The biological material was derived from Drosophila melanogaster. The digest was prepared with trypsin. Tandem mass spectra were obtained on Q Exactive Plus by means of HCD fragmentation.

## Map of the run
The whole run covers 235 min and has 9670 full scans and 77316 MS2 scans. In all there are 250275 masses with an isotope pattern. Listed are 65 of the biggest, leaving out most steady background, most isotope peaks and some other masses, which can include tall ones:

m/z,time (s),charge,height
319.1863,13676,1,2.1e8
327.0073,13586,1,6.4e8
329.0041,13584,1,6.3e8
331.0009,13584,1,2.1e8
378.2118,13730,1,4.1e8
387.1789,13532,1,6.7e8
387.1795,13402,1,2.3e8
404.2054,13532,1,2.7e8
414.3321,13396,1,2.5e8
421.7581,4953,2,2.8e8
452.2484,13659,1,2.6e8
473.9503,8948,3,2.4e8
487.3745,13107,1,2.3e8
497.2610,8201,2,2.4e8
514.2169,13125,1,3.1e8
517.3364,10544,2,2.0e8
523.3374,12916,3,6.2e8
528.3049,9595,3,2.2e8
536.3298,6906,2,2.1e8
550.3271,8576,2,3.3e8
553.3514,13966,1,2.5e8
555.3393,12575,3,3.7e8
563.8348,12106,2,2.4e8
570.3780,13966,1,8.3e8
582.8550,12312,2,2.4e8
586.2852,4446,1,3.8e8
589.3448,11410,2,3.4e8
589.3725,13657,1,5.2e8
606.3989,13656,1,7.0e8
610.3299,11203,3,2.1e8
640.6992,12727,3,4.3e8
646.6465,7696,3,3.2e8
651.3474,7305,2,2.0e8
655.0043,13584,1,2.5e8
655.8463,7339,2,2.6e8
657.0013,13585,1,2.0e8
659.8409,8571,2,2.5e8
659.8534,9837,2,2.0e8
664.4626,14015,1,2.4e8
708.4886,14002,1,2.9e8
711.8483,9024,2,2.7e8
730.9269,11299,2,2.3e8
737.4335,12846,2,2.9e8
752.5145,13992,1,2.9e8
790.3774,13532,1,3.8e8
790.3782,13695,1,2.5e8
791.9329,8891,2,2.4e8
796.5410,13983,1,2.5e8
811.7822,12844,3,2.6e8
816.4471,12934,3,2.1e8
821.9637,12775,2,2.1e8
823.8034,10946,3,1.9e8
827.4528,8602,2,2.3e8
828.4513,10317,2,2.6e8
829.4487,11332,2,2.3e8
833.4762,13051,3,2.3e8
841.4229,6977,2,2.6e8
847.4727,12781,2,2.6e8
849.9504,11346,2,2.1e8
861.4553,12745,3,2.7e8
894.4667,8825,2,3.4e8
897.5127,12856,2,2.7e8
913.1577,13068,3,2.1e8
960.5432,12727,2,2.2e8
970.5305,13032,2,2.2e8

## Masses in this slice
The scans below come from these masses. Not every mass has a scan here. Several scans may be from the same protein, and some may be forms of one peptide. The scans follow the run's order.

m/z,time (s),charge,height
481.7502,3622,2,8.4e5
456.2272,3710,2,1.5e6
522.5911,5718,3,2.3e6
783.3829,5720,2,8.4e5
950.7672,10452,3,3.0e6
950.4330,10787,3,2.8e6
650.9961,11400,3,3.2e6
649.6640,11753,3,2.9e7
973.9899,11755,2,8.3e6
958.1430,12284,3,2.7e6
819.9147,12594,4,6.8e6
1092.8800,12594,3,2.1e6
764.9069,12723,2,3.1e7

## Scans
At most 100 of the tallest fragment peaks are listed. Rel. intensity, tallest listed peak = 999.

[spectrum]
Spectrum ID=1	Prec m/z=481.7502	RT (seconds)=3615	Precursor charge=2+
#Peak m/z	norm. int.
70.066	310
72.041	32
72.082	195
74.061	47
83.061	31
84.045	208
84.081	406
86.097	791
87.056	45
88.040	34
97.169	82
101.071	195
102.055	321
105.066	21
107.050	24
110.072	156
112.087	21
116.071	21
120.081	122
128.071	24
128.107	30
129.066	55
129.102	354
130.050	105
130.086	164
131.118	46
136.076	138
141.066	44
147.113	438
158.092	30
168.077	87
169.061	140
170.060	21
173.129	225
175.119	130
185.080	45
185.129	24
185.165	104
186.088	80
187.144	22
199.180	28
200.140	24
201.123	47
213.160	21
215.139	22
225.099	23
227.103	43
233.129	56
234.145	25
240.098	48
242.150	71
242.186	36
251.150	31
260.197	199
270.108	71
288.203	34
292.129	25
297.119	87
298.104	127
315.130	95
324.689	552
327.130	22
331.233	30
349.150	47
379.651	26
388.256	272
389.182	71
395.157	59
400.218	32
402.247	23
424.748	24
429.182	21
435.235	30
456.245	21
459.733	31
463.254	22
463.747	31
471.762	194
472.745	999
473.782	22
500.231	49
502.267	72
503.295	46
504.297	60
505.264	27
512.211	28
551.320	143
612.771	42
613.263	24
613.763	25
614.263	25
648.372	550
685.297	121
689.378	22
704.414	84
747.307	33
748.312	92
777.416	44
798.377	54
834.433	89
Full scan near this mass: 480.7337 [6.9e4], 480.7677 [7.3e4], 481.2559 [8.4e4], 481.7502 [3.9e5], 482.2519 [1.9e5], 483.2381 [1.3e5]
Sequences that fit:
#1 QGEPYGALK | firm
Source protein: Ubiquitin carboxyl-terminal hydrolase 7 (Usp7, Q9VYQ8)
Labelled peaks: y1 = 147.113 | y2 = 260.197 | y3 = 331.233 | y4 = 388.256 | y5 = 551.320 | y6 = 648.372 | y6^2+ = 324.689 | y7 = 777.416 | y8 = 834.433 | b2 = 186.088 | b3 = 315.130 | y1-H2O = 129.102 | y1-NH3 = 130.086 | y2-H2O = 242.186 | b2-H2O = 168.077 | b2-NH3 = 169.061 | b3-H2O = 297.119 | b3-NH3 = 298.104 | b4-NH3 = 395.157 | b6-H2O = 614.263 | b7-H2O = 685.297 | b8-H2O = 798.377 | a1 = 101.071 | a2 = 158.092 | prec-H2O^2+ = 472.745 | int(GA) = 129.066 | int(AL) = 185.129 | int(EP) = 227.103 | int(GAL) = 242.150 | int(YGA) = 292.129 | int(PYGA) = 389.182 | int(PYGAL) = 502.267 | imm(P) = 70.066 | imm(E-H2O) = 84.045 | imm(K-NH3) = 84.081 | imm(L/I) = 86.097 | imm(E) = 102.055 | imm(Y) = 136.076

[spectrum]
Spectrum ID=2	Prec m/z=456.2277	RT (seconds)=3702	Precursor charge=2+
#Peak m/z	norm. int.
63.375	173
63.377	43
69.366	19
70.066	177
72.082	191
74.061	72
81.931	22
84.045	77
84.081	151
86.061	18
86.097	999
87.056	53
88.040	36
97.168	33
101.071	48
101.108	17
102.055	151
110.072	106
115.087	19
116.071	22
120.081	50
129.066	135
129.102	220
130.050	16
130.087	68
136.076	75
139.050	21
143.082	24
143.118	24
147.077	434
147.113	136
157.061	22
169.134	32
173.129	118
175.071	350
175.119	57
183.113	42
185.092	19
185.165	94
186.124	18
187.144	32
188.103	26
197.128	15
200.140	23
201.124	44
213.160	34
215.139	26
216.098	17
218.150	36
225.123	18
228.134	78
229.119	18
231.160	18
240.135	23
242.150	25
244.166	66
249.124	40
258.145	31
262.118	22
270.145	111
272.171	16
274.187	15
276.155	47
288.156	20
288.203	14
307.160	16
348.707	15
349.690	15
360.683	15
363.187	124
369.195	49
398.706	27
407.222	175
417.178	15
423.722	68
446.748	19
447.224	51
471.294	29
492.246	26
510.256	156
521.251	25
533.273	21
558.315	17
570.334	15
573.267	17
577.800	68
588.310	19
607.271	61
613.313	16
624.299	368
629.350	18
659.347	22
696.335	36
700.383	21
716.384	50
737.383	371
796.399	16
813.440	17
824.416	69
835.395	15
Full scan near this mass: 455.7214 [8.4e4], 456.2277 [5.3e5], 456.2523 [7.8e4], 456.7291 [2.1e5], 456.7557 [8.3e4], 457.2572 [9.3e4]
Sequences that fit:
#1 SSLNFSEK | firm
Source protein: Ubiquitin carboxyl-terminal hydrolase 7 (Usp7, Q9VYQ8)
Labelled peaks: y1 = 147.113 | y2 = 276.155 | y3 = 363.187 | y4 = 510.256 | y5 = 624.299 | y6 = 737.383 | y6^2+ = 369.195 | y7 = 824.416 | b2 = 175.071 | b3 = 288.156 | y1-H2O = 129.102 | y1-NH3 = 130.087 | y2-H2O = 258.145 | y4-H2O = 492.246 | y5-NH3 = 607.271 | y6-NH3^2+ = 360.683 | b2-H2O = 157.061 | b3-H2O = 270.145 | a2 = 147.077 | prec-H2O^2+ = 447.224 | int(SL-CO) = 173.129 | int(SL-H2O) = 183.113 | int(LN-CO) = 200.140 | int(SL) = 201.124 | int(LN) = 228.134 | int(NF) = 262.118 | imm(E-H2O) = 84.045 | imm(K-NH3) = 84.081 | imm(L/I) = 86.097 | imm(N) = 87.056 | imm(K) = 101.108 | imm(E) = 102.055 | imm(F) = 120.081

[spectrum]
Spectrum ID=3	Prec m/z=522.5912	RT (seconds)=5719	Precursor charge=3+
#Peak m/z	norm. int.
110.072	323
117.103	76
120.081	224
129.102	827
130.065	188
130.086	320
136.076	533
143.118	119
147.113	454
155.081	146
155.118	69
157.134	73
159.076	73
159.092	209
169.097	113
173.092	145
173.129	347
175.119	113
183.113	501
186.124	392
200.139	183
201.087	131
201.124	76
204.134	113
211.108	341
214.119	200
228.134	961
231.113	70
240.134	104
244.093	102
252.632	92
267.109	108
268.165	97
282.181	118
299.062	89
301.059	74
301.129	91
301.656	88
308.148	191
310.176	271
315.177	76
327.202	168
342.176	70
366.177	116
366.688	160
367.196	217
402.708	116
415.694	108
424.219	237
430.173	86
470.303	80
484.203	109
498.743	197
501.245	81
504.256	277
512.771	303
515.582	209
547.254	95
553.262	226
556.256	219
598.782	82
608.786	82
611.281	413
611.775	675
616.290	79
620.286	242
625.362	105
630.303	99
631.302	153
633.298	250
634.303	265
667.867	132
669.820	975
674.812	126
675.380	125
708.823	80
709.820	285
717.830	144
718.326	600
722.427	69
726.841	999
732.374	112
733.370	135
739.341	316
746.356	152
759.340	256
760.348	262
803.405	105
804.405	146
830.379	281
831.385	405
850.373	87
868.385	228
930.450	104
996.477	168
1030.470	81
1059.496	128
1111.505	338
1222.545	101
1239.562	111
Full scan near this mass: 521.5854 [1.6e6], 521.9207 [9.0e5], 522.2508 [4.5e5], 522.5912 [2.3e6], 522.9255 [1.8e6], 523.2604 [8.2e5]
Sequences that fit:
#1 LNVQDKEWENYK | firm
Source protein: Ubiquitin carboxyl-terminal hydrolase 7 (Usp7, Q9VYQ8)
Labelled peaks: y1 = 147.113 | y2 = 310.176 | y3 = 424.219 | y4 = 553.262 | y5 = 739.341 | y6 = 868.385 | y7 = 996.477 | y7^2+ = 498.743 | y8 = 1111.505 | y8^2+ = 556.256 | y9 = 1239.562 | y9^2+ = 620.286 | y10^2+ = 669.820 | y11^2+ = 726.841 | b2 = 228.134 | b3 = 327.202 | y1-H2O = 129.102 | y1-NH3 = 130.086 | y6-H2O = 850.373 | y8-H2O^2+ = 547.254 | y9-NH3 = 1222.545 | y9-H2O^2+ = 611.281 | y9-NH3^2+ = 611.775 | y11-H2O^2+ = 717.830 | y11-NH3^2+ = 718.326 | b2-NH3 = 211.108 | a2 = 200.139 | int(NV-CO) = 186.124 | int(NV) = 214.119 | int(QD) = 244.093 | int(NVQ) = 342.176 | int(WEN) = 430.173 | imm(Y) = 136.076 | imm(W) = 159.092
Apparently also in the isolation window: ASRWEEAVEHYGK, 3+, precursor 521.25. Ions: b2 = 159.076 | y2 = 204.134 | b3 = 315.177 | y3 = 367.196 | y4 = 504.256 | b5 = 630.303 | y5 = 633.298 | b6 = 759.340 | y7 = 803.405 | b7 = 830.379

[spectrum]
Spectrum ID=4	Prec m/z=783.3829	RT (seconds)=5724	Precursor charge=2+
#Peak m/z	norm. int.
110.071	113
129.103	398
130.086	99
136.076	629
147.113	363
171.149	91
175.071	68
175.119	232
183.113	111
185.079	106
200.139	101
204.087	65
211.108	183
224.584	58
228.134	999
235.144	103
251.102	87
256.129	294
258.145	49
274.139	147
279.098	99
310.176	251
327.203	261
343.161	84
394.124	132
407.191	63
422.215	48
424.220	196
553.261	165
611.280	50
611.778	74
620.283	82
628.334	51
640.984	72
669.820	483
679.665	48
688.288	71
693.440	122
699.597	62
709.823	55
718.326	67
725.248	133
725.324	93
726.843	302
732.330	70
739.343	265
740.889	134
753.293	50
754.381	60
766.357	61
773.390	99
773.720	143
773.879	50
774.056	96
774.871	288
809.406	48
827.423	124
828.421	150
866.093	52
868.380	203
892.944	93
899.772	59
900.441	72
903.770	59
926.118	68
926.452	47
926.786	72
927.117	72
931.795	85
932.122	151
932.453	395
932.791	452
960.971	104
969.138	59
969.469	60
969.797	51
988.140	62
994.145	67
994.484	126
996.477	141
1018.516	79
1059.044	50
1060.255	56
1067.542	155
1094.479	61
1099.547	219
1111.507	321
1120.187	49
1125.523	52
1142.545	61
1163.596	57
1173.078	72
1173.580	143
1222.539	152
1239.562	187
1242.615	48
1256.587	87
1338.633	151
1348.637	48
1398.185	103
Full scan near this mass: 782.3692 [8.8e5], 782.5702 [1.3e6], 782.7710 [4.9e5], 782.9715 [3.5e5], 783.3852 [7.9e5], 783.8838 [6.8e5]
Same neutral mass as scan 3, in a different charge state and at about the same time. Shared peaks include that scan's y5, y6, y7, y8, y9, y9^2+, y10^2+ and y11^2+.
Sequences that fit:
#1 LNVQDKEWENYK | firm
Source protein: Ubiquitin carboxyl-terminal hydrolase 7 (Usp7, Q9VYQ8)
Labelled peaks: y1 = 147.113 | y2 = 310.176 | y3 = 424.220 | y4 = 553.261 | y5 = 739.343 | y6 = 868.380 | y7 = 996.477 | y8 = 1111.507 | y9 = 1239.562 | y9^2+ = 620.283 | y10 = 1338.633 | y10^2+ = 669.820 | y11^2+ = 726.843 | b2 = 228.134 | b3 = 327.203 | b7 = 827.423 | b9 = 1142.545 | b10 = 1256.587 | y1-H2O = 129.103 | y1-NH3 = 130.086 | y3-NH3 = 407.191 | y8-NH3 = 1094.479 | y9-NH3 = 1222.539 | y9-H2O^2+ = 611.280 | y9-NH3^2+ = 611.778 | y11-NH3^2+ = 718.326 | b2-NH3 = 211.108 | b9-NH3 = 1125.523 | a2 = 200.139 | prec-NH3^2+ = 774.871 | int(KE) = 258.145 | int(VQD) = 343.161 | imm(Y) = 136.076

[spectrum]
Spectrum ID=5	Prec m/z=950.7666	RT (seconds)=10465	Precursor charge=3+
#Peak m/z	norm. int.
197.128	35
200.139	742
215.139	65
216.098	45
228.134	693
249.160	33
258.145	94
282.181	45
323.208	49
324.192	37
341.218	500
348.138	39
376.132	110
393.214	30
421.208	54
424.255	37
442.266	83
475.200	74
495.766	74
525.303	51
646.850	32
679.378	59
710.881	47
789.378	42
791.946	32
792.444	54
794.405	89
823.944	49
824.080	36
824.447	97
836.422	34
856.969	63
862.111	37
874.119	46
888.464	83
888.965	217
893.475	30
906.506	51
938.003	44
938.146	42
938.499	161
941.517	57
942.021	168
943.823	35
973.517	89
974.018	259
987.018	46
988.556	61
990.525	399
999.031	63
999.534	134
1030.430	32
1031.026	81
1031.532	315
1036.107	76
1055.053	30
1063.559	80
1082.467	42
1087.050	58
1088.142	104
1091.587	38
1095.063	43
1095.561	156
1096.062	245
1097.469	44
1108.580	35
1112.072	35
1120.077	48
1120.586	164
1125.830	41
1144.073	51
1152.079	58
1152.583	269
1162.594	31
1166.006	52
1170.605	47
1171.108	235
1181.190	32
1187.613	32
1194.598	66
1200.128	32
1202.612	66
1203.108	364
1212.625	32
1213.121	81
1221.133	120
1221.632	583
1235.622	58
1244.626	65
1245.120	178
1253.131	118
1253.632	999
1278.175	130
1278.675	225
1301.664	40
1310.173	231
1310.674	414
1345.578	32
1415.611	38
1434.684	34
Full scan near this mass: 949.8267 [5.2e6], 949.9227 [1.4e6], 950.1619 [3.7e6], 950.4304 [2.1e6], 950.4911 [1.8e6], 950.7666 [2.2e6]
Sequences that fit:
#1 FC[+125.0477]VISM[+15.9949]GHNADVNDNTPVDLEVYR selected as M+1 | fair
Source protein: Ubiquitin carboxyl-terminal hydrolase 7 (Usp7, Q9VYQ8), if the peptide is right
Labelled peaks: y5 = 679.378 | y6 = 794.405 | y7 = 893.475 | y8 = 990.525 | y8^2+ = 495.766 | y12 = 1434.684 | b2 = 376.132 | b3 = 475.200 | b12 = 1415.611 | y10-H2O = 1187.613 | a2 = 348.138

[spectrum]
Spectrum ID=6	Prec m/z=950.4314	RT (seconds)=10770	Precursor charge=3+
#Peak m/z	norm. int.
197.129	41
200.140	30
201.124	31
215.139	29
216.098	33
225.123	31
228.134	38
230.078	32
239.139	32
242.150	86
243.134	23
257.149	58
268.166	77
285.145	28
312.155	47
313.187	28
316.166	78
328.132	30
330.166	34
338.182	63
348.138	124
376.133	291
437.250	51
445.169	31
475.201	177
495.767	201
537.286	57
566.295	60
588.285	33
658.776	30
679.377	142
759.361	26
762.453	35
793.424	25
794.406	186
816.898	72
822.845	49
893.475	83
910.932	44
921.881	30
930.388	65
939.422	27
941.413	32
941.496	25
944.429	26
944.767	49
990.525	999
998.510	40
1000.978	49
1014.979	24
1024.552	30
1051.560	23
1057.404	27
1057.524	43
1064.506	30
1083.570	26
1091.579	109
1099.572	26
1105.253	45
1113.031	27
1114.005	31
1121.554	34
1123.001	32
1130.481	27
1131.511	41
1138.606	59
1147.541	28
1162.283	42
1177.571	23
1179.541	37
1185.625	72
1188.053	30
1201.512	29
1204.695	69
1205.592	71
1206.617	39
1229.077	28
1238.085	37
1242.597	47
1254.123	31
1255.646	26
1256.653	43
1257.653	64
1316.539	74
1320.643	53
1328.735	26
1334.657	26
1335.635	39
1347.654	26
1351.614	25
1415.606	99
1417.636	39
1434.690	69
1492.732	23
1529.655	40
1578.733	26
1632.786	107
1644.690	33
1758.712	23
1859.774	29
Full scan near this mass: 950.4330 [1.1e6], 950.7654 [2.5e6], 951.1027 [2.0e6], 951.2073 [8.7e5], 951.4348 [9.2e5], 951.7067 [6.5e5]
Sequences that fit:
#1 FC[+125.0477]VISM[+15.9949]GHNADVNDNTPVDLEVYR | firm
Source protein: Ubiquitin carboxyl-terminal hydrolase 7 (Usp7, Q9VYQ8)
Labelled peaks: y2 = 338.182 | y3 = 437.250 | y4 = 566.295 | y5 = 679.377 | y6 = 794.406 | y7 = 893.475 | y8 = 990.525 | y8^2+ = 495.767 | y9 = 1091.579 | y11 = 1320.643 | y12 = 1434.690 | y20^2+ = 1131.511 | y21^2+ = 1188.053 | y23^2+ = 1351.614 | b2 = 376.133 | b3 = 475.201 | b4 = 588.285 | b9 = 1130.481 | b10 = 1201.512 | b11 = 1316.539 | b11^2+ = 658.776 | b12 = 1415.606 | b13 = 1529.655 | b14 = 1644.690 | b14^2+ = 822.845 | b15 = 1758.712 | b16 = 1859.774 | b16^2+ = 930.388 | y9-H2O^2+ = 537.286 | y20-NH3^2+ = 1123.001 | y21-NH3^2+ = 1179.541 | y22-NH3^2+ = 1229.077 | b16-NH3^2+ = 921.881 | a2 = 348.138 | prec-H2O^3+ = 944.429 | prec-NH3^3+ = 944.767 | int(PV) = 197.129 | int(IS) = 201.124 | int(LE-CO) = 215.139 | int(NT) = 216.098 | int(LE-H2O) = 225.123 | int(ND) = 230.078 | int(LE) = 243.134 | int(PVD) = 312.155 | int(C[+125.0477]V) = 328.132 | int(NDNT) = 445.169

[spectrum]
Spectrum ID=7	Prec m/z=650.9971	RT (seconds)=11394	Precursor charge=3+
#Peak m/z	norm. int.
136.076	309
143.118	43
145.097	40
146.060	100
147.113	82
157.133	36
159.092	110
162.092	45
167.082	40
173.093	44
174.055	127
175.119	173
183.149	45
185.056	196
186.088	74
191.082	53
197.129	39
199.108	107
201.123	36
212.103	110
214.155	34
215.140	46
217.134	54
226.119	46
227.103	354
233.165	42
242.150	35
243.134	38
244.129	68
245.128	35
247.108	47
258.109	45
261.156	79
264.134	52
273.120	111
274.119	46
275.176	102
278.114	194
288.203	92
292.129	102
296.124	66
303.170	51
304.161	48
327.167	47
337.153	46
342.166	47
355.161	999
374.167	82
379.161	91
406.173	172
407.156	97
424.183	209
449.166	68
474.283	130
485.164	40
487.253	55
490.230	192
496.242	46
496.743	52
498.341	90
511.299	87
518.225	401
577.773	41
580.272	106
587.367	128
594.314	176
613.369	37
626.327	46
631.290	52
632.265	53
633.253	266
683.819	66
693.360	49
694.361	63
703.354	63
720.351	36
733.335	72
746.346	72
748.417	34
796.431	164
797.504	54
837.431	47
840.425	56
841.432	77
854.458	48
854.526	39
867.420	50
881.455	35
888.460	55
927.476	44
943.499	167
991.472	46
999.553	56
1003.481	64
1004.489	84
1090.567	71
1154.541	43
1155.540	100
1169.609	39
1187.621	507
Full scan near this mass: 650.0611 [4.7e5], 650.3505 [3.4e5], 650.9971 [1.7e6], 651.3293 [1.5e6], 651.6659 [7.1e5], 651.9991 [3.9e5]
Sequences that fit:
#1 SW[+3.9949]TSGQLPFFGLDHINK | good
Source protein: Ubiquitin carboxyl-terminal hydrolase 7 (Usp7, Q9VYQ8)
Labelled peaks: y1 = 147.113 | y2 = 261.156 | y4 = 511.299 | y5 = 626.327 | y7 = 796.431 | y8 = 943.499 | y9 = 1090.567 | y10 = 1187.621 | y10^2+ = 594.314 | y15^2+ = 837.431 | b2 = 278.114 | b3 = 379.161 | b10 = 1155.540 | y2-NH3 = 244.129 | y10-H2O = 1169.609 | b7-H2O = 746.346 | int(SGQ) = 273.120 | int(TSGQ) = 374.167 | imm(W) = 159.092

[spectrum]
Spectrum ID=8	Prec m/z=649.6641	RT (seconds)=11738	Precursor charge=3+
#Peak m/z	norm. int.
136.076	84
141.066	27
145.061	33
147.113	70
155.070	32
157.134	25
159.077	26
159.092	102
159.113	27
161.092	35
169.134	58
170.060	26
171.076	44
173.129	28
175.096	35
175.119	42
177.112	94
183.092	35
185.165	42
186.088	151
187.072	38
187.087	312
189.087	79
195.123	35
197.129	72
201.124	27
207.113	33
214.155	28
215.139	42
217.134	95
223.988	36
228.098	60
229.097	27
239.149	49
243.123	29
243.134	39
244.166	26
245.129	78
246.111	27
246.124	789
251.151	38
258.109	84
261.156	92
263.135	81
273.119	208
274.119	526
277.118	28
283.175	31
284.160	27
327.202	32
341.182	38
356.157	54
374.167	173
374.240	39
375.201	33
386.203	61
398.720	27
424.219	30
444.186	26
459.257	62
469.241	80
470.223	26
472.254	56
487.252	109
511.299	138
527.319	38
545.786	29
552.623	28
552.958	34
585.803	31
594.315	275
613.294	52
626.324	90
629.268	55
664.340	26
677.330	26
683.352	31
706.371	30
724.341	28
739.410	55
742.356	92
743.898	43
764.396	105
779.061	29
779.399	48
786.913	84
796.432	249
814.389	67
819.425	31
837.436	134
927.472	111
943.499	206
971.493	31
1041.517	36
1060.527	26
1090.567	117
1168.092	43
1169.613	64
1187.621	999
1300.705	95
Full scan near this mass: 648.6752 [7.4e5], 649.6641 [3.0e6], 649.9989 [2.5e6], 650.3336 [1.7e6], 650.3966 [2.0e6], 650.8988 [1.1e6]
Compared with scan 7, this peptide measures about 4.00 Da lighter. Shared peaks include that scan's y4, y5, y7, y8, y9, y10, y10^2+ and y15^2+. Shifted by that mass: that scan's b2 to 274.119.
Sequences that fit:
#1 SWTSGQLPFFGLDHINK | firm
Source protein: Ubiquitin carboxyl-terminal hydrolase 7 (Usp7, Q9VYQ8)
Labelled peaks: y1 = 147.113 | y2 = 261.156 | y3 = 374.240 | y4 = 511.299 | y5 = 626.324 | y6 = 739.410 | y7 = 796.432 | y7^2+ = 398.720 | y8 = 943.499 | y8^2+ = 472.254 | y9 = 1090.567 | y9^2+ = 545.786 | y10 = 1187.621 | y10^2+ = 594.315 | y11 = 1300.705 | y14^2+ = 786.913 | y15^2+ = 837.436 | b2 = 274.119 | y7-NH3 = 779.399 | y10-H2O = 1169.613 | y10-NH3^2+ = 585.803 | y12-NH3^2+ = 706.371 | b4-H2O = 444.186 | b6-H2O = 629.268 | b7-H2O = 742.356 | a2 = 246.124 | int(SG) = 145.061 | int(TS-CO) = 161.092 | int(TS-H2O) = 171.076 | int(GQ) = 186.088 | int(TS) = 189.087 | int(PF-CO) = 217.134 | int(PF) = 245.129 | int(HI) = 251.151 | int(SGQ) = 273.119 | int(TSGQ) = 374.167 | int(SGQL) = 386.203 | int(PFFGLD) = 677.330 | imm(W) = 159.092

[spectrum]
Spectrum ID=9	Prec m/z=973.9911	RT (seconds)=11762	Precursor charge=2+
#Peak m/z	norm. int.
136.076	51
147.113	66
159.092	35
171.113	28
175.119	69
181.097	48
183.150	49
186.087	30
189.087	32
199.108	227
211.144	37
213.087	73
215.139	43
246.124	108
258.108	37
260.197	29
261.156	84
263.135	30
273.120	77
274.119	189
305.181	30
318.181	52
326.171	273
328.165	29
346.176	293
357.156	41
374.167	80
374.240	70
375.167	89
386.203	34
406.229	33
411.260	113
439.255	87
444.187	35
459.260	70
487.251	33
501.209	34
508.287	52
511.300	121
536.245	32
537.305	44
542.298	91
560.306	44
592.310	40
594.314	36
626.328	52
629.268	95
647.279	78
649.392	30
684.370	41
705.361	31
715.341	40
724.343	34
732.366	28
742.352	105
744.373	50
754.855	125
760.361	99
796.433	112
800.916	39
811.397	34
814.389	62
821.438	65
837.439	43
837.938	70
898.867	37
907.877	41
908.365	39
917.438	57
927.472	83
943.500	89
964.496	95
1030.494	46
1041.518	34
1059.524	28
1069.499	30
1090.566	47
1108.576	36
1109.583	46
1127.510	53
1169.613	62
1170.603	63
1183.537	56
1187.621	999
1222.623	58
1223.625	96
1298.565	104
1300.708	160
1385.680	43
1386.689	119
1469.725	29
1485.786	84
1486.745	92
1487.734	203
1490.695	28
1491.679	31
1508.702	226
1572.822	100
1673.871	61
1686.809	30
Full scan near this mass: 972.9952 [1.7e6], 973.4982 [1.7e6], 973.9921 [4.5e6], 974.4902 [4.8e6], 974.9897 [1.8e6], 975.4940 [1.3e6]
Same neutral mass as scan 8, at another charge and at about the same time. Recurring here: scan 8's y5, y7, y8, y9, y10, y10^2+, y11 and y15^2+.
Sequences that fit:
#1 SWTSGQLPFFGLDHINK | firm
Source protein: Ubiquitin carboxyl-terminal hydrolase 7 (Usp7, Q9VYQ8)
Labelled peaks: y1 = 147.113 | y2 = 261.156 | y3 = 374.240 | y4 = 511.300 | y5 = 626.328 | y7 = 796.433 | y8 = 943.500 | y9 = 1090.566 | y10 = 1187.621 | y10^2+ = 594.314 | y11 = 1300.708 | y13 = 1485.786 | y14 = 1572.822 | y15 = 1673.871 | y15^2+ = 837.439 | b2 = 274.119 | b3 = 375.167 | b6 = 647.279 | b7 = 760.361 | y10-H2O = 1169.613 | y10-NH3 = 1170.603 | b3-H2O = 357.156 | b4-H2O = 444.187 | b5-H2O = 501.209 | b6-H2O = 629.268 | b7-H2O = 742.352 | a2 = 246.124 | a7 = 732.366 | int(GL) = 171.113 | int(LP-CO) = 183.150 | int(GQ) = 186.087 | int(TS) = 189.087 | int(LP) = 211.144 | int(SGQ) = 273.120 | int(FGL) = 318.181 | int(TSGQ) = 374.167 | int(SGQL) = 386.203 | imm(W) = 159.092 | y15^2+ 13C = 837.938

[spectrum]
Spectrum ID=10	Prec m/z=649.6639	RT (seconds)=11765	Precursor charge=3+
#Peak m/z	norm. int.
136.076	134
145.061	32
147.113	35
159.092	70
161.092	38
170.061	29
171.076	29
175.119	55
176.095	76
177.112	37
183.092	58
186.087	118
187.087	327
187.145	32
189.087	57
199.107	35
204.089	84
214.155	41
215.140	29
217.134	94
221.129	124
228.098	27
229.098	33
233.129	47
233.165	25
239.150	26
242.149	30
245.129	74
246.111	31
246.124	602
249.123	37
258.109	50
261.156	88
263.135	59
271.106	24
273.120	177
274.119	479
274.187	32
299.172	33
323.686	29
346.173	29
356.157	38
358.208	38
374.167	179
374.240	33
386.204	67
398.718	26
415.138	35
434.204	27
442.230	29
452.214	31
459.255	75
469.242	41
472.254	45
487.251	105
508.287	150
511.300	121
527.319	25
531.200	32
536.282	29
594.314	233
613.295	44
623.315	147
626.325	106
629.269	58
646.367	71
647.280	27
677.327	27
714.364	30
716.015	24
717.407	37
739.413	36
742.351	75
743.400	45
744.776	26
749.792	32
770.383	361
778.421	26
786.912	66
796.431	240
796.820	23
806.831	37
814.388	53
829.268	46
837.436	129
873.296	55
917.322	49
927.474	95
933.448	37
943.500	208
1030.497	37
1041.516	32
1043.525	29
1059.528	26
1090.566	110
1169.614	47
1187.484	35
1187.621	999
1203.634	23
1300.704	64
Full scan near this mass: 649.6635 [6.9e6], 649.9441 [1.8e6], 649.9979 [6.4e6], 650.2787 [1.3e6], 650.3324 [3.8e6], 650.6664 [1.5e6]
Same precursor as scan 8 and at about the same time. Recurring here: scan 8's y8, y8^2+, y9, y10, y10^2+, y11, y14^2+ and y15^2+.
Sequences that fit:
#1 SWTSGQLPFFGLDHINK | firm
Source protein: Ubiquitin carboxyl-terminal hydrolase 7 (Usp7, Q9VYQ8)
Labelled peaks: y1 = 147.113 | y2 = 261.156 | y3 = 374.240 | y4 = 511.300 | y5 = 626.325 | y6 = 739.413 | y7 = 796.431 | y7^2+ = 398.718 | y8 = 943.500 | y8^2+ = 472.254 | y9 = 1090.566 | y10 = 1187.621 | y10^2+ = 594.314 | y11 = 1300.704 | y13^2+ = 743.400 | y14^2+ = 786.912 | y15^2+ = 837.436 | b2 = 274.119 | b6 = 647.280 | y7-H2O = 778.421 | y10-H2O = 1169.614 | b6-H2O = 629.269 | b7-H2O = 742.351 | a2 = 246.124 | int(SG) = 145.061 | int(TS-CO) = 161.092 | int(TS-H2O) = 171.076 | int(GQ) = 186.087 | int(TS) = 189.087 | int(QL-CO) = 214.155 | int(PF-CO) = 217.134 | int(TSG-H2O) = 228.098 | int(QL) = 242.149 | int(PF) = 245.129 | int(TSG) = 246.111 | int(SGQ) = 273.120 | int(GQL) = 299.172 | int(TSGQ) = 374.167 | int(SGQL) = 386.204 | int(PFFGLD) = 677.327 | imm(W) = 159.092

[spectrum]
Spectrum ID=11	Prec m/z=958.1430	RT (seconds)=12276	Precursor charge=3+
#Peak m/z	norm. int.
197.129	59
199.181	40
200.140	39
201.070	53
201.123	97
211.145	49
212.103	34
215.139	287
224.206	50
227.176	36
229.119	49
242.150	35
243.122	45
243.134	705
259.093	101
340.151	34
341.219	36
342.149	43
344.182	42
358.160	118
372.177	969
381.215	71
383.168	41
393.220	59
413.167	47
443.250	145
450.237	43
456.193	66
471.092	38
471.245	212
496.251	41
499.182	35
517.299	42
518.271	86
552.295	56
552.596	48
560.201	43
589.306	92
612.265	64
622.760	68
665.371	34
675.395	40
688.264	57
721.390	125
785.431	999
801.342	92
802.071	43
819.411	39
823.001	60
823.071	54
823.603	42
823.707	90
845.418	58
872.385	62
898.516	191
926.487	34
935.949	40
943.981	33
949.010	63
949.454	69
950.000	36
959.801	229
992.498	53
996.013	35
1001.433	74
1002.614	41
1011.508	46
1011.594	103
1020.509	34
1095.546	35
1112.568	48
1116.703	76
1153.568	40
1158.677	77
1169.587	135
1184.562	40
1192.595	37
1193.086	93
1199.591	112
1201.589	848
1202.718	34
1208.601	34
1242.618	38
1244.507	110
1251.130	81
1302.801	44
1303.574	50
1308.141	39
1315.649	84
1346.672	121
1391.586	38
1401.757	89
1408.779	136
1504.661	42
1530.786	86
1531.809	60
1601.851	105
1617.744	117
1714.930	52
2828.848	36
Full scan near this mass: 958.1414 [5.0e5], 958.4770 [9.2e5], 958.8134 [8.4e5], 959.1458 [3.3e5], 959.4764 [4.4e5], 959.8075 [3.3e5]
Sequences that fit:
#1 IEEVPAEDM[+15.9949]QLAENEFLIPVAHFSK | firm
Source protein: Ubiquitin carboxyl-terminal hydrolase 7 (Usp7, Q9VYQ8)
Labelled peaks: y3 = 381.215 | y4 = 518.271 | y5 = 589.306 | y7 = 785.431 | y7^2+ = 393.220 | y8 = 898.516 | y9 = 1011.594 | y10 = 1158.677 | y12 = 1401.757 | y13 = 1530.786 | y14 = 1601.851 | y15 = 1714.930 | y21^2+ = 1201.589 | y22^2+ = 1251.130 | y23^2+ = 1315.649 | b2 = 243.134 | b3 = 372.177 | b4 = 471.245 | y21-CH4SO^2+ = 1169.587 | y21-H2O^2+ = 1192.595 | y21-NH3^2+ = 1193.086 | y22-NH3^2+ = 1242.618 | a2 = 215.139 | a3 = 344.182 | a4 = 443.250 | int(VP) = 197.129 | int(LI-CO) = 199.181 | int(EV-CO) = 201.123 | int(IP) = 211.145 | int(LI) = 227.176 | int(EV) = 229.119 | int(QL) = 242.150 | int(EE) = 259.093 | int(EEV-H2O) = 340.151 | int(EEV) = 358.160 | int(PAED) = 413.167 | int(PVAHF) = 552.295 | int(PAEDM[+15.9949]) = 560.201 | int(PAEDM[+15.9949]Q) = 688.264

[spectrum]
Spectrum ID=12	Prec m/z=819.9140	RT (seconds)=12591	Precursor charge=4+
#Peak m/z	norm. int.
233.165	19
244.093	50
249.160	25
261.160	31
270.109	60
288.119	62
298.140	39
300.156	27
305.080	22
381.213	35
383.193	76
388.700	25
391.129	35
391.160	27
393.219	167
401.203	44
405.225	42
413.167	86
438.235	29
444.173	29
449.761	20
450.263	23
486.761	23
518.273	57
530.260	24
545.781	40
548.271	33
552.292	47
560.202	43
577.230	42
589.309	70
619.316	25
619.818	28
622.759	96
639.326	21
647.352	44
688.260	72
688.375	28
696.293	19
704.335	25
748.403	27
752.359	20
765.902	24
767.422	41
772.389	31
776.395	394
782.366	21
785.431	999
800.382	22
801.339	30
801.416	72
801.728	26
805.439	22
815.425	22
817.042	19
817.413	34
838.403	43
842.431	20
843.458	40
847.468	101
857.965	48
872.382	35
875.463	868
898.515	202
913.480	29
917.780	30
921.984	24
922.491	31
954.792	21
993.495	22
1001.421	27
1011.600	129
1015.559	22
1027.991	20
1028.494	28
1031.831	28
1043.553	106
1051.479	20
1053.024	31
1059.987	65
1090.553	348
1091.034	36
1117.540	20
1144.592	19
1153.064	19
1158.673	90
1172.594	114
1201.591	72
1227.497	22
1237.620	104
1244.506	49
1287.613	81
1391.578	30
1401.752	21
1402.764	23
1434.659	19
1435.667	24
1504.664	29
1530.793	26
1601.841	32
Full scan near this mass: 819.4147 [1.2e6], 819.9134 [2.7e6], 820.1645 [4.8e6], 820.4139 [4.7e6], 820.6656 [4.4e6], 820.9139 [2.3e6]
Against scan 11, the neutral mass is about 404.22 Da heavier. The peaks in common include scan 11's y7^2+, y8, y9, y10, y12, y13, y14 and y21^2+. Shifted by that mass: that scan's b2 to 647.352 (b5 here), b3 to 776.395 (b6 here), b4 to 875.463 (b7 here).
Sequences that fit:
#1 TFRIEEVPAEDM[+15.9949]QLAENEFLIPVAHFSK | firm
Source protein: Ubiquitin carboxyl-terminal hydrolase 7 (Usp7, Q9VYQ8)
Labelled peaks: y3 = 381.213 | y4 = 518.273 | y5 = 589.309 | y6 = 688.375 | y7 = 785.431 | y7^2+ = 393.219 | y8 = 898.515 | y8^2+ = 449.761 | y9 = 1011.600 | y10 = 1158.673 | y12 = 1401.752 | y13 = 1530.793 | y13^2+ = 765.902 | y14 = 1601.841 | y14^2+ = 801.416 | y15^2+ = 857.965 | y16^2+ = 921.984 | y18^2+ = 1053.024 | y19^2+ = 1117.540 | y20^2+ = 1153.064 | y21^2+ = 1201.591 | b3 = 405.225 | b5 = 647.352 | b6 = 776.395 | b6^2+ = 388.700 | b7 = 875.463 | b7^2+ = 438.235 | b8^2+ = 486.761 | b9 = 1043.553 | b10 = 1172.594 | b11 = 1287.613 | b12 = 1434.659 | b14^2+ = 838.403 | b18^2+ = 1059.987 | y7-H2O = 767.422 | y16-NH3^2+ = 913.480 | b18-NH3^2+ = 1051.479 | a6 = 748.403 | a7 = 847.468 | a9 = 1015.559 | int(FL-CO) = 233.165 | int(EN) = 244.093 | int(FL) = 261.160 | int(PAE) = 298.140 | int(DM[+15.9949]Q) = 391.129 | int(NEF) = 391.160 | int(PAED) = 413.167 | int(AENE) = 444.173 | int(PVAHF) = 552.292 | int(PAEDM[+15.9949]) = 560.202 | int(PVAHFS) = 639.326 | int(PAEDM[+15.9949]Q) = 688.260 | y8^2+ 13C = 450.263 | y16^2+ 13C = 922.491 | y12 13C = 1402.764 | b12 13C = 1435.667

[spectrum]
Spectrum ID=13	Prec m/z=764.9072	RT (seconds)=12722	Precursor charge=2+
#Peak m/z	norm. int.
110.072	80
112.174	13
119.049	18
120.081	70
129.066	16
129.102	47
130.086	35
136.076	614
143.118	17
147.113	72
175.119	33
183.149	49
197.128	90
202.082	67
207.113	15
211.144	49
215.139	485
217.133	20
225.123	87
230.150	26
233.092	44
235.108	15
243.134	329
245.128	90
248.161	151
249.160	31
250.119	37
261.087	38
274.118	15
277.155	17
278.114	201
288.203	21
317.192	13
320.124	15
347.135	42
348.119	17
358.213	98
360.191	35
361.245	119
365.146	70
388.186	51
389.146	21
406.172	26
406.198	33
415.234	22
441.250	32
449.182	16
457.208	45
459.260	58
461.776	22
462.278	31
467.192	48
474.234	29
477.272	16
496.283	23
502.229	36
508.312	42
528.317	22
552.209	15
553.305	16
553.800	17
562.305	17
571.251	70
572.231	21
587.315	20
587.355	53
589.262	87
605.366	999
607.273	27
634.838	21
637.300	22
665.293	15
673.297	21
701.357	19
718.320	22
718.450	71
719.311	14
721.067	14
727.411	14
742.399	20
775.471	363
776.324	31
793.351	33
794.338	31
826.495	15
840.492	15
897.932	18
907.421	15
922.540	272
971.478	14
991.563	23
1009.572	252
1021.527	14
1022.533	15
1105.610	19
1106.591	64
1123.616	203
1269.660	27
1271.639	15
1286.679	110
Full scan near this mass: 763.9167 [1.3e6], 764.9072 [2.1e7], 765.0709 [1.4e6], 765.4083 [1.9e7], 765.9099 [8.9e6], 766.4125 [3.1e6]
Sequences that fit:
#1 ELYNSFGIPFLTK | firm
Source protein: Ubiquitin carboxyl-terminal hydrolase 7 (Usp7, Q9VYQ8)
Labelled peaks: y1 = 147.113 | y2 = 248.161 | y3 = 361.245 | y4 = 508.312 | y5 = 605.366 | y6 = 718.450 | y7 = 775.471 | y8 = 922.540 | y8^2+ = 461.776 | y9 = 1009.572 | y10 = 1123.616 | y11 = 1286.679 | b2 = 243.134 | b3 = 406.198 | b5 = 607.273 | y1-H2O = 129.102 | y1-NH3 = 130.086 | y2-H2O = 230.150 | y5-H2O = 587.355 | y9-H2O = 991.563 | y9-H2O^2+ = 496.283 | y10-H2O = 1105.610 | y10-NH3 = 1106.591 | y10-H2O^2+ = 553.305 | y10-NH3^2+ = 553.800 | y11-NH3 = 1269.660 | y11-H2O^2+ = 634.838 | b2-H2O = 225.123 | b3-H2O = 388.186 | b4-H2O = 502.229 | b5-H2O = 589.262 | b7-H2O = 793.351 | b7-NH3 = 794.338 | b8-NH3 = 907.421 | a2 = 215.139 | int(IP-CO) = 183.149 | int(NS) = 202.082 | int(SF-CO) = 207.113 | int(IP) = 211.144 | int(PF-CO) = 217.133 | int(SF) = 235.108 | int(PF) = 245.128 | int(LY-CO) = 249.160 | int(YN-CO) = 250.119 | int(LY) = 277.155 | int(YN) = 278.114 | int(YNS-H2O) = 347.135 | int(IPF) = 358.213 | int(YNS) = 365.146 | int(NSFG) = 406.172 | int(FGIP) = 415.234 | int(PFLT) = 459.260 | imm(F) = 120.081 | imm(Y) = 136.076

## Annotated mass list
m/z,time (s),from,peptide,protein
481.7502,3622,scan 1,QGEPYGALK,Usp7
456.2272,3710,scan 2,SSLNFSEK,Usp7
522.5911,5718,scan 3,LNVQDKEWENYK,Usp7
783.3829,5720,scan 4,LNVQDKEWENYK,Usp7
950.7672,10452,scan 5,FC[+125.0477]VISM[+15.9949]GHNADVNDNTPVDLEVYR selected as M+1 (uncertain),"Usp7, if the peptide is right"
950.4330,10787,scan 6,FC[+125.0477]VISM[+15.9949]GHNADVNDNTPVDLEVYR,Usp7
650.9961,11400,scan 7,SW[+3.9949]TSGQLPFFGLDHINK,Usp7
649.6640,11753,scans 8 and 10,SWTSGQLPFFGLDHINK,Usp7
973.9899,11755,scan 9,SWTSGQLPFFGLDHINK,Usp7
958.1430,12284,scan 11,IEEVPAEDM[+15.9949]QLAENEFLIPVAHFSK,Usp7
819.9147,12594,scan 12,TFRIEEVPAEDM[+15.9949]QLAENEFLIPVAHFSK,Usp7
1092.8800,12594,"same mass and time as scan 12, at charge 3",TFRIEEVPAEDM[+15.9949]QLAENEFLIPVAHFSK,Usp7
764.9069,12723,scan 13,ELYNSFGIPFLTK,Usp7

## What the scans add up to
- Scans 1, 2, 3, 4, 6, 7, 8, 9, 10, 11, 12 and 13: 8 peptides of Ubiquitin carboxyl-terminal hydrolase 7 (Usp7, Q9VYQ8). These scans cover residues 1001-1041, 1044-1052, 1059-1111 and 1116-1123 of its 1129 residues. Scan 5 may belong here too.